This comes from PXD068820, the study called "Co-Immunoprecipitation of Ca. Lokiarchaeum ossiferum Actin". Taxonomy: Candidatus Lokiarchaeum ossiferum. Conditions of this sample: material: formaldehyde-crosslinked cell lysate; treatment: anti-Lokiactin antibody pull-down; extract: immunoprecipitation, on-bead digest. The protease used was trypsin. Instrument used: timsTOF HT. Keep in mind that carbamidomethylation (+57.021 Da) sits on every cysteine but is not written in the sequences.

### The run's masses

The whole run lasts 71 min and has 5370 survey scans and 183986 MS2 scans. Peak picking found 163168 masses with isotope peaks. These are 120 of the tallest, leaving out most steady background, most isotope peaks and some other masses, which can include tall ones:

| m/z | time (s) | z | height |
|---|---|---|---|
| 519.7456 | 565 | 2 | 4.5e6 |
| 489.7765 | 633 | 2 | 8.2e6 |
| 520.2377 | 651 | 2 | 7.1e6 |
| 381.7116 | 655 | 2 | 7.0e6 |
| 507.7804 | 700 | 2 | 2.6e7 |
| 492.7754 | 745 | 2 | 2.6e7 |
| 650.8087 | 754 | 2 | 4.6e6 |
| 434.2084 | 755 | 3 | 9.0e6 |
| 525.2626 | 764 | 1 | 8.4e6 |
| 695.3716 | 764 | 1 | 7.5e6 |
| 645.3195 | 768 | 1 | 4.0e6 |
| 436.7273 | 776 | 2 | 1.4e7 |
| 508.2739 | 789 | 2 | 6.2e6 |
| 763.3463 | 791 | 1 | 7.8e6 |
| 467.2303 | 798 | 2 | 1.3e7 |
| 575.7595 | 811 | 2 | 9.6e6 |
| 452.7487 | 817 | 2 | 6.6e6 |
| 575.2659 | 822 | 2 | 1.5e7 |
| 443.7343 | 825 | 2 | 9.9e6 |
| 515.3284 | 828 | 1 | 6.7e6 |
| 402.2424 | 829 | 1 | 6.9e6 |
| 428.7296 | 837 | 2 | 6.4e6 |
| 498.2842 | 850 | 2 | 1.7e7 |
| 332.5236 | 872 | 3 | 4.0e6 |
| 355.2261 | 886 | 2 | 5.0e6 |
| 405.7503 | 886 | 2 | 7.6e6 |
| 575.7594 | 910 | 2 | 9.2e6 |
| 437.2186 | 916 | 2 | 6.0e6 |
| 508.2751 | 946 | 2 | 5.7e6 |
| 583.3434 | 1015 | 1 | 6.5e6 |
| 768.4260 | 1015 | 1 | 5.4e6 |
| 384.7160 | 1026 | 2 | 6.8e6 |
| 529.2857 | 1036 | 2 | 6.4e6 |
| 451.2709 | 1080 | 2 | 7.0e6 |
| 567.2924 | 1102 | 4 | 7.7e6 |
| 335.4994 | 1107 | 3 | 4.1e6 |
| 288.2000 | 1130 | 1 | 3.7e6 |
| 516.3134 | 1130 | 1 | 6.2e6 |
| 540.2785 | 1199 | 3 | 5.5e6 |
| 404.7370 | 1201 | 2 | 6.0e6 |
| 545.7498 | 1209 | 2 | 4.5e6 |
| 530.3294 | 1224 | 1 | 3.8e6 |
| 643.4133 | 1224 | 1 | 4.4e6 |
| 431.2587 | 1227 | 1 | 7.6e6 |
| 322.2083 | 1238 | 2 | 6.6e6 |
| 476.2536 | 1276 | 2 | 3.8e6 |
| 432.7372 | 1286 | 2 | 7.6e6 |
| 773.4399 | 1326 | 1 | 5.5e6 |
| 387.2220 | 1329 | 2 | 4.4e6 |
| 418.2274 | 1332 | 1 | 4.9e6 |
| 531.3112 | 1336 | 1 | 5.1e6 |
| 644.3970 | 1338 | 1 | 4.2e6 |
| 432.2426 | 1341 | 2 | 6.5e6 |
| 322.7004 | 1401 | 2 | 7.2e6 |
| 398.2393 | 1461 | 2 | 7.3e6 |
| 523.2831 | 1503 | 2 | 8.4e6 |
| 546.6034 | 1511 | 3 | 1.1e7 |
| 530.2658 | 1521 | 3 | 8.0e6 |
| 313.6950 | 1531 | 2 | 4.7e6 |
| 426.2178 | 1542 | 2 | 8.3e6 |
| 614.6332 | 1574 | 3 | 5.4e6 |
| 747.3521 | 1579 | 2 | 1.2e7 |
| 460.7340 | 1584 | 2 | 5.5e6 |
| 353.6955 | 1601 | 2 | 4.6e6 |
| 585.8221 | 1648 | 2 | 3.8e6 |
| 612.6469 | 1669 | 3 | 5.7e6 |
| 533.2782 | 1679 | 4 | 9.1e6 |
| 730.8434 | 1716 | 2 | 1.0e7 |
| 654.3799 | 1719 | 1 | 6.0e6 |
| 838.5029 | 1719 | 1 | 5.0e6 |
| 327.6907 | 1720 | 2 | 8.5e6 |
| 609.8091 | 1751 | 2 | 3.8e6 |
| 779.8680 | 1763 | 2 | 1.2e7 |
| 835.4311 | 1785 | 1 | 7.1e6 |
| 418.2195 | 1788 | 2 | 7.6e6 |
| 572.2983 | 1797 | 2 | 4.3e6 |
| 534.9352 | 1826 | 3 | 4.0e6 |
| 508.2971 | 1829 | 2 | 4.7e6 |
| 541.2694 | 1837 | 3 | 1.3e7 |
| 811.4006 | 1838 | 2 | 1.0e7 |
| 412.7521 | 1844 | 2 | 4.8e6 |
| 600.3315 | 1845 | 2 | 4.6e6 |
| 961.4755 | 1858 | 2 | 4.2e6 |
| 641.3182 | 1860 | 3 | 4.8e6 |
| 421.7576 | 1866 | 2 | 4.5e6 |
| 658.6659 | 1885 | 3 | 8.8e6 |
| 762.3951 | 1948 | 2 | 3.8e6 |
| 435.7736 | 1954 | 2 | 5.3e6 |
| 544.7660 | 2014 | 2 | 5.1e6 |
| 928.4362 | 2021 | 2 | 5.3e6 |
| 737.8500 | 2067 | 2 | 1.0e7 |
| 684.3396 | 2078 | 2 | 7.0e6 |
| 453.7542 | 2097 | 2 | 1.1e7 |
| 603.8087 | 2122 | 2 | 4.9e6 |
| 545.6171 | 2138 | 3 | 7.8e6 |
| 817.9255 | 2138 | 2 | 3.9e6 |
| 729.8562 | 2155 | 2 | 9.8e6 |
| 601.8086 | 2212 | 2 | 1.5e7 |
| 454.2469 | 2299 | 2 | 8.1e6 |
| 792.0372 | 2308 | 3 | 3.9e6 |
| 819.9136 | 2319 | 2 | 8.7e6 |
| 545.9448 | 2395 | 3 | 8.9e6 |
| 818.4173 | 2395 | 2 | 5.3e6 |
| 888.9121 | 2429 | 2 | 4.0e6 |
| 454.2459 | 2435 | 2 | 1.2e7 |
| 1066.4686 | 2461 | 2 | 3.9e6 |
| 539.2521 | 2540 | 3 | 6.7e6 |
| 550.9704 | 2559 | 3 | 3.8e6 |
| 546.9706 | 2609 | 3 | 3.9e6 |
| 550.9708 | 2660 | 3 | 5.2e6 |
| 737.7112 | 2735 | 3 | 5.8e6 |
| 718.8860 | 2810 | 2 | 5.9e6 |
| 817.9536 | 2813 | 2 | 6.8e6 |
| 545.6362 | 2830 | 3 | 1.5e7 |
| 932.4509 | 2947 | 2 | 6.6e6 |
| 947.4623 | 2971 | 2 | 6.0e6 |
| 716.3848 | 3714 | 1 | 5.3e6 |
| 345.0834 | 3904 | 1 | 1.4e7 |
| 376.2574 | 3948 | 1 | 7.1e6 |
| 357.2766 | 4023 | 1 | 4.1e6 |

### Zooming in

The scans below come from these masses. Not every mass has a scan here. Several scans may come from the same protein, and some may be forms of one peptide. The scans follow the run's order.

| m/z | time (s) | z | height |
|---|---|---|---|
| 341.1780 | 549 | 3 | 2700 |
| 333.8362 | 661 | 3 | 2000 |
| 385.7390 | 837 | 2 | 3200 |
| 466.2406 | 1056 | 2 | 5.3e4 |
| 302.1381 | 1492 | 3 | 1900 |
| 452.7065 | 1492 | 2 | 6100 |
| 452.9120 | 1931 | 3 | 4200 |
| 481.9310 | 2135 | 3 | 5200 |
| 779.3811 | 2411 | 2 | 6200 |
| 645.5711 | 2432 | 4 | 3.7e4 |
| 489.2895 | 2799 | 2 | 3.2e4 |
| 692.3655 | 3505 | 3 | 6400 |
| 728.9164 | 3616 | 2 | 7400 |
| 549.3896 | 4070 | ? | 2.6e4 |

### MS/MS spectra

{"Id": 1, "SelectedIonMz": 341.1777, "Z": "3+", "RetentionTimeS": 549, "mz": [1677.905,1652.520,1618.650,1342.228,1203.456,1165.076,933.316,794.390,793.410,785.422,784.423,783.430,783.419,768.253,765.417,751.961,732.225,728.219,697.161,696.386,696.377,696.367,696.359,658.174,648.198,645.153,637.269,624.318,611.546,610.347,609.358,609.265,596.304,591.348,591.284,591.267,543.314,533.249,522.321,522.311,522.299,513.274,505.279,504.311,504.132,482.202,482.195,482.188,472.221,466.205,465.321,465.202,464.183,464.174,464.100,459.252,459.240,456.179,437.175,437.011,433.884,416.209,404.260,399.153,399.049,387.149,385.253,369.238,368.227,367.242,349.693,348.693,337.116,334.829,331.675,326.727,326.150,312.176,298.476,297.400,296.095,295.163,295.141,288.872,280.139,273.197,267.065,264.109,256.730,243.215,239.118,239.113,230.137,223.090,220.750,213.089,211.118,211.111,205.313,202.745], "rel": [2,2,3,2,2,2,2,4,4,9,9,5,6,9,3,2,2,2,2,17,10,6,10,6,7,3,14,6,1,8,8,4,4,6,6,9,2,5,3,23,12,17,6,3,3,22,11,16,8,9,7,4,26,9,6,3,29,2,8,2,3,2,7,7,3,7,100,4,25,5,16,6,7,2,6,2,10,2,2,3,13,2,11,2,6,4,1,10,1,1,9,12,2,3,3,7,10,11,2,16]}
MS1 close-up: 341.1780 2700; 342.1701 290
Peaks accounted for: 385.253 y(3), 368.227 y(3)-NH3, 522.311 y(4), 482.202 b(5)-H2O, 637.269 b(6), 239.113 b(2), 326.150 b(3), 696.377 y(6), 211.118 a(2), 609.358 y(5), 783.419 y(7), 505.279 y(4)-NH3, 348.693 y(6)++, 367.242 y(3)-H2O
Possible peptides:
* HTSSSHPIR | 99%
From: Uncharacterized protein (NEF87_003779, A0ABY6HY67)

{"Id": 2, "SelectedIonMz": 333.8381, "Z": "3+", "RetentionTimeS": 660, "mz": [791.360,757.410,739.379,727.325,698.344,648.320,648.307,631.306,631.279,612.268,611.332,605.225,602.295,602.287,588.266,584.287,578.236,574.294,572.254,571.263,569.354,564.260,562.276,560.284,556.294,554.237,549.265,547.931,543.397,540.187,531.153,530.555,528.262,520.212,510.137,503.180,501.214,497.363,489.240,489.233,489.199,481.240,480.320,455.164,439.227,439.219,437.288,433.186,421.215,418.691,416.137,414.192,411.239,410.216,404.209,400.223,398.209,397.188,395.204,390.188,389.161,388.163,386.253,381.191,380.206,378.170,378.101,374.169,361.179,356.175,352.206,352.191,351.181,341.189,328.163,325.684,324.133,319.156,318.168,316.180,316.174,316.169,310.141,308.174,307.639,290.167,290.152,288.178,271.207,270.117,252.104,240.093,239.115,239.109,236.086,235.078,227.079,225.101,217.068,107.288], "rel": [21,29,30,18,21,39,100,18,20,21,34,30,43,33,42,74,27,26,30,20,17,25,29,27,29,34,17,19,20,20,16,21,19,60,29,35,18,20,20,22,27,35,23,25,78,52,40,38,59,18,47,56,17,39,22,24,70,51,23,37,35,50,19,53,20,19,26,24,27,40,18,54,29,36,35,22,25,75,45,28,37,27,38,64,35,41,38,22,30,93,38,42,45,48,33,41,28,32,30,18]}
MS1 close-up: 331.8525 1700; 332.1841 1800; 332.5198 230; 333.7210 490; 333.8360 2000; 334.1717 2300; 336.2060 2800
Peaks accounted for: 648.307 y(5), 439.227 b(4), 584.287 b(5)-H2O, 398.209 y(3), 421.215 b(4)-H2O, 352.191 b(3), 381.191 y(3)-NH3, 239.115 b(2), 602.295 b(5), 328.163 p-NH3+++, 361.179 b(6)-H2O++, 574.294 a(5), 631.279 y(5)-NH3, 418.691 b(7)-NH3++
Possible peptides:
* HTISYHNK | 60%
From: Gfo/Idh/MocA-like oxidoreductase N-terminal domain-containing protein (NEF87_004344, A0ABY6I026), if the peptide is right

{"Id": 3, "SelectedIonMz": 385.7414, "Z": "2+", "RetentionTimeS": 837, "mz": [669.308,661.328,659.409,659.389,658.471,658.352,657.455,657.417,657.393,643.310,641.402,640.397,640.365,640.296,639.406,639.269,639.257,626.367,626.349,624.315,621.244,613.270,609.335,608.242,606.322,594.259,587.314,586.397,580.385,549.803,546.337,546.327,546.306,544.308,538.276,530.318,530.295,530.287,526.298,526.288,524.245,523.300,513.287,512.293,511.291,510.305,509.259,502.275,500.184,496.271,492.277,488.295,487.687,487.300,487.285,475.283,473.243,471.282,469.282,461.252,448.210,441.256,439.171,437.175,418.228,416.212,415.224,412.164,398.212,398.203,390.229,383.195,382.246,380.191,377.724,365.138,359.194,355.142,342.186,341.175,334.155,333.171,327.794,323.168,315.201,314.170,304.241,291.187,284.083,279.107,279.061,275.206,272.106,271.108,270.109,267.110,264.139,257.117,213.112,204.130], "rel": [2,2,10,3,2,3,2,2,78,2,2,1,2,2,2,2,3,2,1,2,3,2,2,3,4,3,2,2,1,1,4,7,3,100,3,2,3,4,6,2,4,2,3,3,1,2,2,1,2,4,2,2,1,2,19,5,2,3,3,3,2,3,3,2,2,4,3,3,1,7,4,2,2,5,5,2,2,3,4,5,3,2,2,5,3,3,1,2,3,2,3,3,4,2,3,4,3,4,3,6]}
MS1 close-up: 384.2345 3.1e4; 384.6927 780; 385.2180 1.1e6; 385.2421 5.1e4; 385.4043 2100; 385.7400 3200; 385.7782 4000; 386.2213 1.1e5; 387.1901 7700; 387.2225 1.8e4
Peaks accounted for: 544.308 y(5), 657.393 y(6), 487.285 y(4), 398.203 internal GPDK, 526.298 y(5)-H2O, 496.271 b(5), 390.229 y(3), 469.282 y(4)-H2O, 275.206 y(2), 264.139 y(5)-NH3++, 270.109 internal GPD, 640.365 y(6)-NH3
Possible peptides:
* ILGPDKK | 95%
From: Uncharacterized protein (NEF87_002734, A0ABY6HSG6)

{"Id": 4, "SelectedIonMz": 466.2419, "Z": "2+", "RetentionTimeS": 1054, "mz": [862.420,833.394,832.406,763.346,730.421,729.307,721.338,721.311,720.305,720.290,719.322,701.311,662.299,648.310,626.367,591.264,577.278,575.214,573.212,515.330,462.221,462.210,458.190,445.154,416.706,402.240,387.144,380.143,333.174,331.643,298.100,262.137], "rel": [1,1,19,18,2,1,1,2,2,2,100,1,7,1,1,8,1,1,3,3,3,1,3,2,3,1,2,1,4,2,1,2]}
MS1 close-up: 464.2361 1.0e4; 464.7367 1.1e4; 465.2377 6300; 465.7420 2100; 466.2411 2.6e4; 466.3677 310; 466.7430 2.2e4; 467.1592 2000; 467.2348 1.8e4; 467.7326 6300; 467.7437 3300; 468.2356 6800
Peaks accounted for: 719.322 y(7), 832.406 y(8), 591.264 y(5), 662.299 y(6), 333.174 y(3), 462.221 y(4), 416.706 y(8)++, 262.137 y(2), 445.154 internal EEAD, 701.311 y(7)-H2O
Possible peptides:
* VIGAEEADK | 99%
From: 3-hydroxypropionyl-coenzyme A dehydratase (NEF87_002373, A0ABY6HRF2)

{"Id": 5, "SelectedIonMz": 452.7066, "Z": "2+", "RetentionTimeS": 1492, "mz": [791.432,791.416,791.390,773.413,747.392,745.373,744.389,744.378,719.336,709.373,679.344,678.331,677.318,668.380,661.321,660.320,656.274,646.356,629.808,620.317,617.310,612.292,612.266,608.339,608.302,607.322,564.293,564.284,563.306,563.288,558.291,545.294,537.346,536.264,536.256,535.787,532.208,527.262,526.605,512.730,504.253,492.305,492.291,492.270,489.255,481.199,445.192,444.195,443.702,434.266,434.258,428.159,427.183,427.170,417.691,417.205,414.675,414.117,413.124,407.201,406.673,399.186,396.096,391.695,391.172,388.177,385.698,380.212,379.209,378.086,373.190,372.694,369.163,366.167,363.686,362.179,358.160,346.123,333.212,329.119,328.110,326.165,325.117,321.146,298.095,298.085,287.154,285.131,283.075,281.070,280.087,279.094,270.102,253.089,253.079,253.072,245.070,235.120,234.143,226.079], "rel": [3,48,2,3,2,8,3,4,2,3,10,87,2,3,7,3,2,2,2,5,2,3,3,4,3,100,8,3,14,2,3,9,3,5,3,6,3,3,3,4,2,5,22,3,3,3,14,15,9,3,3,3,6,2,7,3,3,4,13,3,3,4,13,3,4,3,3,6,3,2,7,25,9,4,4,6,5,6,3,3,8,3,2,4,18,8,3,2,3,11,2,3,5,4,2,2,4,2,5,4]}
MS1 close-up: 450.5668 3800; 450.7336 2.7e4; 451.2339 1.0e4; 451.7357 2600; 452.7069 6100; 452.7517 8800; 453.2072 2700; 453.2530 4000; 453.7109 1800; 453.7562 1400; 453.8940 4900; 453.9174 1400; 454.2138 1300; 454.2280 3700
Peaks accounted for: 607.322 y(5), 372.694 y(6)++, 492.291 y(4), 298.095 b(2), 444.195 p-NH3++, 413.124 b(3), 443.702 p-H2O++, 362.179 y(3)-NH3, 270.102 a(2), 744.378 y(6), 363.686 y(6)-H2O++, 379.209 y(3), 280.087 b(2)-H2O
Possible peptides:
* CHDIFGR | 90%
From: 3-hydroxypropionyl-coenzyme A dehydratase (NEF87_002373, A0ABY6HRF2)

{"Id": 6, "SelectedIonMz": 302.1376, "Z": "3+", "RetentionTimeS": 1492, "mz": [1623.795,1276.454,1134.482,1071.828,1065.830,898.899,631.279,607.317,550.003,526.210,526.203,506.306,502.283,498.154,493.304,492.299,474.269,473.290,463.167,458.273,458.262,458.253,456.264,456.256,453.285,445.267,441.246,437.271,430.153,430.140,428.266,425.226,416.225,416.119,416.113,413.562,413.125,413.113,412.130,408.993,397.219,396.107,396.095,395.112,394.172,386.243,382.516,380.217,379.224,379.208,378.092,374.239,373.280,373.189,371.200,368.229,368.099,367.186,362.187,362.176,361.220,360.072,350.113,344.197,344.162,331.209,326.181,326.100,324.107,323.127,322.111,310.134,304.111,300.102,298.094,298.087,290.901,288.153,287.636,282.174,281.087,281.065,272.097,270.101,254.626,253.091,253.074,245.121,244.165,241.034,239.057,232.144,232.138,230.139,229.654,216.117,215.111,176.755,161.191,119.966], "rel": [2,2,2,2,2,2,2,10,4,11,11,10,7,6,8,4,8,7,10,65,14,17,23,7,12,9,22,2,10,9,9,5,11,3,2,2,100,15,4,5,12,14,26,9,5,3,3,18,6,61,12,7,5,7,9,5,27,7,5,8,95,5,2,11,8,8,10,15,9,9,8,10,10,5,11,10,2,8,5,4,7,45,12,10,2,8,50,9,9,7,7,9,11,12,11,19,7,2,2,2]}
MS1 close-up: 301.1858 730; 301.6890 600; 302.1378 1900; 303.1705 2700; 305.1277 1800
The same neutral mass as scan 5, in a different charge state and at about the same time. The peaks in common include scan 5's b(2), b(3), y(3), y(4) and y(5).
Peaks accounted for: 413.125 b(3), 379.208 y(3), 526.210 b(4), 298.094 b(2), 232.138 y(2), 607.317 y(5), 270.101 a(2), 395.112 b(3)-H2O, 215.111 y(2)-NH3, 362.187 y(3)-NH3, 492.299 y(4)
Possible peptides:
* CHDIFGR | 85%
From: 3-hydroxypropionyl-coenzyme A dehydratase (NEF87_002373, A0ABY6HRF2)

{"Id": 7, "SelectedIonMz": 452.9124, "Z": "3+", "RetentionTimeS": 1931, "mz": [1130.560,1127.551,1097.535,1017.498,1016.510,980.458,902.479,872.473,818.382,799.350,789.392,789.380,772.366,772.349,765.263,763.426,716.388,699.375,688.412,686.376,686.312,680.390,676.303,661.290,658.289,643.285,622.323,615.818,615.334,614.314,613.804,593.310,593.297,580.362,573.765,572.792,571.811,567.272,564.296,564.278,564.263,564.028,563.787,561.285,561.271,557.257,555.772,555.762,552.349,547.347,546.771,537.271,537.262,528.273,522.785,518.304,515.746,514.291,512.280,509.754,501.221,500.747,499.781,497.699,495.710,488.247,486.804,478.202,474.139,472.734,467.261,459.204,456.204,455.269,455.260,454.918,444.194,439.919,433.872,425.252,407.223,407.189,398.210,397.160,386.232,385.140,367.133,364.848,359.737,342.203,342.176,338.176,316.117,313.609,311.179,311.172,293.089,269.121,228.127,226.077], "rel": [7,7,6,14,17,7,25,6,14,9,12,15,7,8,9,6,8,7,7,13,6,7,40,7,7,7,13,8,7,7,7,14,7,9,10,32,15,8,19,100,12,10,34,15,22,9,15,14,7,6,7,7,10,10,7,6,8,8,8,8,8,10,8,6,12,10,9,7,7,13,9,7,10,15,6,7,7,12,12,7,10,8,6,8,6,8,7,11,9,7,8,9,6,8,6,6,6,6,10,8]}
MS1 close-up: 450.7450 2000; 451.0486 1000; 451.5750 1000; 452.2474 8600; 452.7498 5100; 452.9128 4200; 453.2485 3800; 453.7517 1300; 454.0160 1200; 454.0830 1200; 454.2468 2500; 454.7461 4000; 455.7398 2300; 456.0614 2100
Peaks accounted for: 564.278 y(9)-NH3++, 676.303 y(5), 563.787 y(9)-H2O++, 572.792 y(9)++, 902.479 y(7), 1016.510 y(8), 561.285 y(4), 622.323 y(10)++, 789.392 y(6), 467.261 b(8)++, 342.176 internal VQN, 407.189 y(3)-NH3, 613.804 y(10)-NH3++, 342.203 internal LID, 367.133 internal DHN, 658.289 y(5)-H2O, 772.366 y(6)-NH3, 1127.551 y(9)-NH3, 455.260 b(4)
Possible peptides:
* LVQNLIDHNYK | 99%
From: Acetate--CoA ligase [ADP-forming] I subunit alpha (NEF87_000598, A0ABY6HLY8)

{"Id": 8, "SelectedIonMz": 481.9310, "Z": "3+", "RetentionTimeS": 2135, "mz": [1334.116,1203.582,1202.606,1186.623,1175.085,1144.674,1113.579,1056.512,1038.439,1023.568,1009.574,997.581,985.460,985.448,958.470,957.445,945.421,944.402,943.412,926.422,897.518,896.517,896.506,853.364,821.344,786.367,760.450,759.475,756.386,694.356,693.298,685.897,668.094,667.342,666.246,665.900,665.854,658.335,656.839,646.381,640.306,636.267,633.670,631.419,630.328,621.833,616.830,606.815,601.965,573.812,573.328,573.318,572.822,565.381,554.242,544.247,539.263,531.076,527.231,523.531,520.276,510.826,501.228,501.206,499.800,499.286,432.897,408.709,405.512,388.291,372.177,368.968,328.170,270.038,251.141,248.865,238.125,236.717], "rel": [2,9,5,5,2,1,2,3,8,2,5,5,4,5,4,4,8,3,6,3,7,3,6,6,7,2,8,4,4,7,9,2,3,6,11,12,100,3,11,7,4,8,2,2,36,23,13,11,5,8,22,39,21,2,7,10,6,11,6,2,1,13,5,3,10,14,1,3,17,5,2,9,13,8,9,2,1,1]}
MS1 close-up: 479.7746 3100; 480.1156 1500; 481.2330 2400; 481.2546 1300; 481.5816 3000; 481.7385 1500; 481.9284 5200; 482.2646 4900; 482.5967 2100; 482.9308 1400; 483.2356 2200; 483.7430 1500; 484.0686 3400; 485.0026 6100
Peaks accounted for: 665.854 y(11)++, 630.328 y(10)++, 621.833 y(10)-NH3++, 573.328 y(9)++ 13C, 572.822 y(9)++, 499.286 y(8)++, 656.839 y(11)-H2O++, 646.381 y(5), 388.291 y(3), 997.581 y(8), 759.475 y(6), 501.206 internal DFTH, 896.517 y(7), 1056.512 b(9), 372.177 internal LEE
Possible peptides:
* IADFTHLEEIKK | 99%
From: Short-chain dehydrogenase (NEF87_000381, A0ABY6HKP1)

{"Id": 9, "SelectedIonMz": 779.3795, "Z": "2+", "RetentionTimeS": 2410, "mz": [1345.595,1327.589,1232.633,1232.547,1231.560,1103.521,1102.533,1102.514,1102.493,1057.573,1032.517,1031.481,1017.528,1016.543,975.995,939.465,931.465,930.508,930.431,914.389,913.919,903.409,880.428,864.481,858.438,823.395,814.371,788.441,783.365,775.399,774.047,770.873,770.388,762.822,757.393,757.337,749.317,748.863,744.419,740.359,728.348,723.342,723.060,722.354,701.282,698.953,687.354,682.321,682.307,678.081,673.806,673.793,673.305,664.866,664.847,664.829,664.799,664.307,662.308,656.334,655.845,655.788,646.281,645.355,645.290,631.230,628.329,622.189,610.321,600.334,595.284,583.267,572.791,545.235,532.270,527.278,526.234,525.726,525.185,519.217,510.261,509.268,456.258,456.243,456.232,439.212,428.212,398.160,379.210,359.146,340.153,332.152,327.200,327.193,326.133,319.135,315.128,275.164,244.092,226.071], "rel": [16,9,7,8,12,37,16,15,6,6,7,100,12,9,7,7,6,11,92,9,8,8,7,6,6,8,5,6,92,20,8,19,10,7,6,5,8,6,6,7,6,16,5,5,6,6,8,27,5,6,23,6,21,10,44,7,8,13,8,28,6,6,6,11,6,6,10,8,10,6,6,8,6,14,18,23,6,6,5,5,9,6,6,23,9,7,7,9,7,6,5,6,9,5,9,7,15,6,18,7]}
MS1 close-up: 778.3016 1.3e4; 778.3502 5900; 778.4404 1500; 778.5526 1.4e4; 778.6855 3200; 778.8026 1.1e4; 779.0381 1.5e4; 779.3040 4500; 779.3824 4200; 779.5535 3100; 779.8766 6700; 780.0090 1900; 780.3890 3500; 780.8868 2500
Peaks accounted for: 1031.481 y(9), 783.365 y(7), 930.431 y(8), 682.321 y(6), 456.243 b(4), 673.806 y(12)++ 13C, 527.278 b(5), 673.305 y(12)++, 775.399 b(7), 770.873 p-NH3++, 244.092 internal NE, 1345.595 y(12), 315.128 internal NEA, 1102.514 y(10), 664.307 y(6)-H2O, 1231.560 y(11), 628.329 b(6), 610.321 b(6)-H2O, 510.261 b(5)-NH3, 327.200 b(3), 1327.589 y(12)-H2O, 664.799 y(12)-NH3++, 379.210 y(3), 439.212 b(4)-NH3, 757.393 b(7)-H2O, 858.438 b(8)-H2O, 595.284 y(5), 509.268 b(5)-H2O, 600.334 a(6)
Possible peptides:
* LVNEATFTSESGFR | 99%
From: 3-hydroxypropionyl-coenzyme A dehydratase (NEF87_002373, A0ABY6HRF2)
Further peaks fit a co-eluting peptide: DDPSQSANVLGEAQK (2+, m/z 779.87): 532.270 y(5), 645.355 y(6), 914.389 b(9), 1016.543 y(10)

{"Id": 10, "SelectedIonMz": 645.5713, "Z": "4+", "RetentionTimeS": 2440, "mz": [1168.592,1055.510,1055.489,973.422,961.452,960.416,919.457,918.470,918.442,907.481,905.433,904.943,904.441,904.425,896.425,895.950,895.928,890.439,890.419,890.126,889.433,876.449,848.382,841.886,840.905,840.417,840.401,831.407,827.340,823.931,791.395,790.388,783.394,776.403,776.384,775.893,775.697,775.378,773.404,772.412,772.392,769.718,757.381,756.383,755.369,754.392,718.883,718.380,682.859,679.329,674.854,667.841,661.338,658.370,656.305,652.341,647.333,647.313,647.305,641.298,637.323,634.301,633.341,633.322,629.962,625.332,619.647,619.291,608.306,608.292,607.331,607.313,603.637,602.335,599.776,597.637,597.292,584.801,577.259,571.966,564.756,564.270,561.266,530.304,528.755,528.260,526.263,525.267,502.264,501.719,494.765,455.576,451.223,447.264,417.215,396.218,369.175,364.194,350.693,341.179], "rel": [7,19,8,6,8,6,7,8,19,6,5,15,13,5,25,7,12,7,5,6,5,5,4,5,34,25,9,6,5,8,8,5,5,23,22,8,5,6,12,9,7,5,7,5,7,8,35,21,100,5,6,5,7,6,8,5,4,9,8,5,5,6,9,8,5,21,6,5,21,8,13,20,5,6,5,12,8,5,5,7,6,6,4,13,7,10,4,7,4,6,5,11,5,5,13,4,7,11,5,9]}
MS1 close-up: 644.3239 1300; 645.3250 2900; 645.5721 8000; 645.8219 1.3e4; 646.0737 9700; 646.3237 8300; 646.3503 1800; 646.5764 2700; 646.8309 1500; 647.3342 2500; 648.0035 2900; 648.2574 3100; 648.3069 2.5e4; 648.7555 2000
Peaks accounted for: no ion series assigned
Possible peptides: not identified

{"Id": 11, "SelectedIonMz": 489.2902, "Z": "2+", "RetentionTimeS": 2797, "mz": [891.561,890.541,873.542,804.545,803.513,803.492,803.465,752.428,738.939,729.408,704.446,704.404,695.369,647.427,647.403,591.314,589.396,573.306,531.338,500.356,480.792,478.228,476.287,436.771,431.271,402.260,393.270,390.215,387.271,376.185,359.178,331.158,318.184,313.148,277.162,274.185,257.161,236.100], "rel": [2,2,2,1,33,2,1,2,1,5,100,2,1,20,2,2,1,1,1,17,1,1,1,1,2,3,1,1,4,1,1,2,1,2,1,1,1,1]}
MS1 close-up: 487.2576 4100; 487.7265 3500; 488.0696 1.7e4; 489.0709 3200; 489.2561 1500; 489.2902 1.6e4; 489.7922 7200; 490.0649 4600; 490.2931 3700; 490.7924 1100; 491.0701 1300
Peaks accounted for: 387.271 y(3), 704.404 b(6), 591.314 b(5), 573.306 b(5)-H2O, 476.287 b(4), 274.185 y(2), 803.465 b(7), 257.161 y(2)-NH3
Possible peptides:
* KSFIDLVR | 40%
* KSIDFIVR | 30%
From: Phosphoenolpyruvate synthase (NEF87_001080, A0ABY6HN19), if the peptide is right

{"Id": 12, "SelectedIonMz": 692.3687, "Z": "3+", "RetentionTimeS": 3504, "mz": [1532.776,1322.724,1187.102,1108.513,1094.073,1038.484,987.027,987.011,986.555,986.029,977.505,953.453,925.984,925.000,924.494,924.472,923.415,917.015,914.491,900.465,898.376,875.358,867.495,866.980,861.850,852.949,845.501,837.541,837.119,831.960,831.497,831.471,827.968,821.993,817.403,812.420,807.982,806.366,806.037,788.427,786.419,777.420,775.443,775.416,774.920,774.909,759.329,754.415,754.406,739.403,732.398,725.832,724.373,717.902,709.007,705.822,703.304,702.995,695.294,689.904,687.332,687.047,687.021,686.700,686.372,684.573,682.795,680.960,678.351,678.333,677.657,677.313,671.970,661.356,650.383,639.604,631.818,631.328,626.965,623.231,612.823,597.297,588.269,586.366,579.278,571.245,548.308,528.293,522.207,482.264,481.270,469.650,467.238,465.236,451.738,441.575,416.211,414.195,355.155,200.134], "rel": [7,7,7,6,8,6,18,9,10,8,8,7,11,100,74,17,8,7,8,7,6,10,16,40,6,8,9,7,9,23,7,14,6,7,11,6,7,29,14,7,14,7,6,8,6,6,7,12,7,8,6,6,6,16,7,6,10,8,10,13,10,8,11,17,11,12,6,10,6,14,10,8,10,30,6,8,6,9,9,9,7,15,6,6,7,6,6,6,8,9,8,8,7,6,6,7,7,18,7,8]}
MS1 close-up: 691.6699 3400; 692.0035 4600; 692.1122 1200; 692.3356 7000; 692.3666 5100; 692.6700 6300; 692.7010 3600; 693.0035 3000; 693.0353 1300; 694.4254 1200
Peaks accounted for: 925.000 y(15)++ 13C, 924.494 y(15)++, 866.980 y(14)++, 661.356 y(10)++, 414.195 b(4), 686.700 p-NH3+++, 717.902 y(11)++, 786.419 y(6), 831.471 y(13)++, 686.372 p-H2O+++, 775.416 y(12)++ 13C, 754.406 b(7), 612.823 y(9)++, 774.920 y(12)++
Possible peptides:
* NLDAINIPFYKPTWNIR | 99%
From: Uncharacterized protein (NEF87_003779, A0ABY6HY67)

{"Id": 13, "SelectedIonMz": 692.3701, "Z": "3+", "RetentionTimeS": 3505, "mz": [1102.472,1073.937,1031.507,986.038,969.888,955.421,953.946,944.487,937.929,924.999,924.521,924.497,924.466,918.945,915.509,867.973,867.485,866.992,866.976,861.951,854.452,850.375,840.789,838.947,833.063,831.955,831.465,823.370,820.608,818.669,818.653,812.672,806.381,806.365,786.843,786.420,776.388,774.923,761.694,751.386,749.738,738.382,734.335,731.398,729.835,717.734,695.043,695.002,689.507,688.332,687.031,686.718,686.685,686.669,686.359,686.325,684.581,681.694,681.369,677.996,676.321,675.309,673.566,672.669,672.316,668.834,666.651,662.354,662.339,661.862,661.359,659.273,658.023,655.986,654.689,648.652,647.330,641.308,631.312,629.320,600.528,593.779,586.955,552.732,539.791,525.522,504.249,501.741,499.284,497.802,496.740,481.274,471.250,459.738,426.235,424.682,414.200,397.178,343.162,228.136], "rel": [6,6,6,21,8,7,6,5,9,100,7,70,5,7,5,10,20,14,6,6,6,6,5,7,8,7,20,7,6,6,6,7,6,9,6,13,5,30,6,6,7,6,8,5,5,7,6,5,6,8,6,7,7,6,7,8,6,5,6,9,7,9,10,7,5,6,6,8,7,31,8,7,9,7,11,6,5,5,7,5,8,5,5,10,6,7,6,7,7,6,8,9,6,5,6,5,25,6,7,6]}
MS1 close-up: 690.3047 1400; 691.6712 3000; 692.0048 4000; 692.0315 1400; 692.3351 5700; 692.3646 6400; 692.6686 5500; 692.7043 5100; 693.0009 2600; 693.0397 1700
Same precursor as scan 12 and at about the same time. Recurring here: scan 12's b(4), y(10)++, y(12)++, y(13)++, y(14)++ and y(15)++.
Peaks accounted for: 924.999 y(15)++ 13C, 924.497 y(15)++, 774.923 y(12)++, 414.200 b(4), 831.465 y(13)++, 661.359 y(10)++, 343.162 b(3), 866.976 y(14)++, 228.136 b(2)
Possible peptides:
* NLDAINIPFYKPTWNIR | 90%
From: Uncharacterized protein (NEF87_003779, A0ABY6HY67)

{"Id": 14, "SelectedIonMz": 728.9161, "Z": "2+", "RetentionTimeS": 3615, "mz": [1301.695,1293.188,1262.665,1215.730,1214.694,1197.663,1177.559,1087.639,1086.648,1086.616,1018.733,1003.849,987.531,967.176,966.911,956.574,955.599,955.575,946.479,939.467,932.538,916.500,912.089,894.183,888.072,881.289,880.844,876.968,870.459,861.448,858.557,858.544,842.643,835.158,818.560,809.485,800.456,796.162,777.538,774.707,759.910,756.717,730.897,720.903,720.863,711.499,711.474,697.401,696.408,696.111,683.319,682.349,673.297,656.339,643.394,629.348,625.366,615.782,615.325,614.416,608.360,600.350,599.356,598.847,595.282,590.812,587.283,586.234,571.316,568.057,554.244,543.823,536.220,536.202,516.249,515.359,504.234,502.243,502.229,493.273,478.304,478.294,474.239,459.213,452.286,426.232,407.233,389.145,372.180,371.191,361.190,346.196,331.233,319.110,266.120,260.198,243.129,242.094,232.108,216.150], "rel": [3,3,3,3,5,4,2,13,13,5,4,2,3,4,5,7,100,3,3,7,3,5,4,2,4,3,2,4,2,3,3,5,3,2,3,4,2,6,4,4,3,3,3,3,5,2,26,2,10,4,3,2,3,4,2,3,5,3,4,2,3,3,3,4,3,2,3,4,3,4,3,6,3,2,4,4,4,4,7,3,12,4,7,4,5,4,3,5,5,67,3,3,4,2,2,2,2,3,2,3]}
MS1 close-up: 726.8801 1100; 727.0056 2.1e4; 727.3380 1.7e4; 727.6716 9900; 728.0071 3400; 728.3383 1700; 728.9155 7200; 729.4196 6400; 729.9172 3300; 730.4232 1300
Peaks accounted for: 955.599 y(9), 371.191 b(3), 711.474 y(7), 1086.648 y(10), 478.304 y(9)++, 502.229 b(4), 474.239 a(4), 543.823 y(10)++, 452.286 internal PVIAA, 1214.694 y(11), 858.544 y(8), 625.366 internal PFPVIA, 515.359 y(5), 1197.663 y(11)-NH3, 331.233 y(3), 260.198 y(2), 614.416 y(6)
Possible peptides:
* LEQMPFPVIAAIK | 99%
From: 3-hydroxypropionyl-coenzyme A dehydratase (NEF87_002373, A0ABY6HRF2)

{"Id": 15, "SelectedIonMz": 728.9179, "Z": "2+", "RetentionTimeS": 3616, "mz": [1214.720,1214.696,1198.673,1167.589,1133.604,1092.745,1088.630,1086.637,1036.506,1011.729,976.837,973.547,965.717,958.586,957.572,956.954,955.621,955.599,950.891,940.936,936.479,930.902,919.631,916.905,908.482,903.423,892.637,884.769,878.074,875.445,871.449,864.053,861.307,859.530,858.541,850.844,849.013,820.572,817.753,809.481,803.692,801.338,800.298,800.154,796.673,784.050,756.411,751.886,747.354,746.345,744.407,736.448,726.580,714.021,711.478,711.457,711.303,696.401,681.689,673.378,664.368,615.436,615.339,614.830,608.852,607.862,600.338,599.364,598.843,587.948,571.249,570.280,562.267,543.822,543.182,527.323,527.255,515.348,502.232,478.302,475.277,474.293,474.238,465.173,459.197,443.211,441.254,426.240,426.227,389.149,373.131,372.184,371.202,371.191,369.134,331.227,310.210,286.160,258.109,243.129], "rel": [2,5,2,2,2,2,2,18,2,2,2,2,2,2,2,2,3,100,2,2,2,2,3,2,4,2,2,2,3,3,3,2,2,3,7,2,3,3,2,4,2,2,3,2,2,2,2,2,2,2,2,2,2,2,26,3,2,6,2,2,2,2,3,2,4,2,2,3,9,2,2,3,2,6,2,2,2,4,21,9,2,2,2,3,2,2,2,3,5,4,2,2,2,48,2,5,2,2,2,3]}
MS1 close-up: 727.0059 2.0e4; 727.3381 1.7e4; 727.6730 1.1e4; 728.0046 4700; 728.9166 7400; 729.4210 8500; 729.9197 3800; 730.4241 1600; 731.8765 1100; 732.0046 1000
Same precursor as scan 14 and at about the same time. Recurring here: that scan's y(5), y(7), y(8), y(9), y(9)++, y(10), y(10)++ and y(11).
Peaks accounted for: 955.599 y(9), 371.191 b(3), 711.478 y(7), 502.232 b(4), 1086.637 y(10), 478.302 y(9)++, 858.541 y(8), 543.822 y(10)++, 1214.696 y(11), 331.227 y(3), 515.348 y(5), 389.149 internal EQM, 607.862 y(11)++, 474.238 a(4), 310.210 internal PVI, 258.109 internal EQ, 746.345 b(6)
Possible peptides:
* LEQMPFPVIAAIK | 99%
From: 3-hydroxypropionyl-coenzyme A dehydratase (NEF87_002373, A0ABY6HRF2)

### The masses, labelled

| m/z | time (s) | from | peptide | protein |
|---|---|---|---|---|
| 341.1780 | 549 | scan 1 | HTSSSHPIR | Uncharacterized protein (A0ABY6HY67) |
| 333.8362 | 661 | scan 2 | HTISYHNK (uncertain) | Gfo/Idh/MocA-like oxidoreductase N-terminal domain-containing protein (A0ABY6I026), if the peptide is right |
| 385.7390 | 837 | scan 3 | ILGPDKK | Uncharacterized protein (A0ABY6HSG6) |
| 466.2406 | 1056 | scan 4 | VIGAEEADK | 3-hydroxypropionyl-coenzyme A dehydratase (A0ABY6HRF2) |
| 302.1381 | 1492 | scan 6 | CHDIFGR | 3-hydroxypropionyl-coenzyme A dehydratase (A0ABY6HRF2) |
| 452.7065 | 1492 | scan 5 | CHDIFGR | 3-hydroxypropionyl-coenzyme A dehydratase (A0ABY6HRF2) |
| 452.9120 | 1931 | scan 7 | LVQNLIDHNYK | Acetate--CoA ligase [ADP-forming] I subunit alpha (A0ABY6HLY8) |
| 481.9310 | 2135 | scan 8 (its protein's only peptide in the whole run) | IADFTHLEEIKK | Short-chain dehydrogenase (A0ABY6HKP1) (rests on one peptide) |
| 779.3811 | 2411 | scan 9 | LVNEATFTSESGFR | 3-hydroxypropionyl-coenzyme A dehydratase (A0ABY6HRF2) |
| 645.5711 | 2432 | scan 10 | unknown | - |
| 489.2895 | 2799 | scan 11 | KSFIDLVR (only a guess) | Phosphoenolpyruvate synthase (A0ABY6HN19), if the peptide is right |
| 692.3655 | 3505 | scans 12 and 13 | NLDAINIPFYKPTWNIR | Uncharacterized protein (A0ABY6HY67) |
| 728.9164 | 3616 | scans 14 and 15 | LEQMPFPVIAAIK | 3-hydroxypropionyl-coenzyme A dehydratase (A0ABY6HRF2) |
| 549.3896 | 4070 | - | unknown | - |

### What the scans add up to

- Scans 1, 12 and 13: 2 peptides of Uncharacterized protein (NEF87_003779, A0ABY6HY67). These scans cover residues 119-127 and 194-210 of its 239 residues.
- Scans 4, 5, 6, 9, 14 and 15: 4 peptides of 3-hydroxypropionyl-coenzyme A dehydratase (NEF87_002373, A0ABY6HRF2). These scans cover residues 87-106, 168-176 and 214-227 of its 271 residues.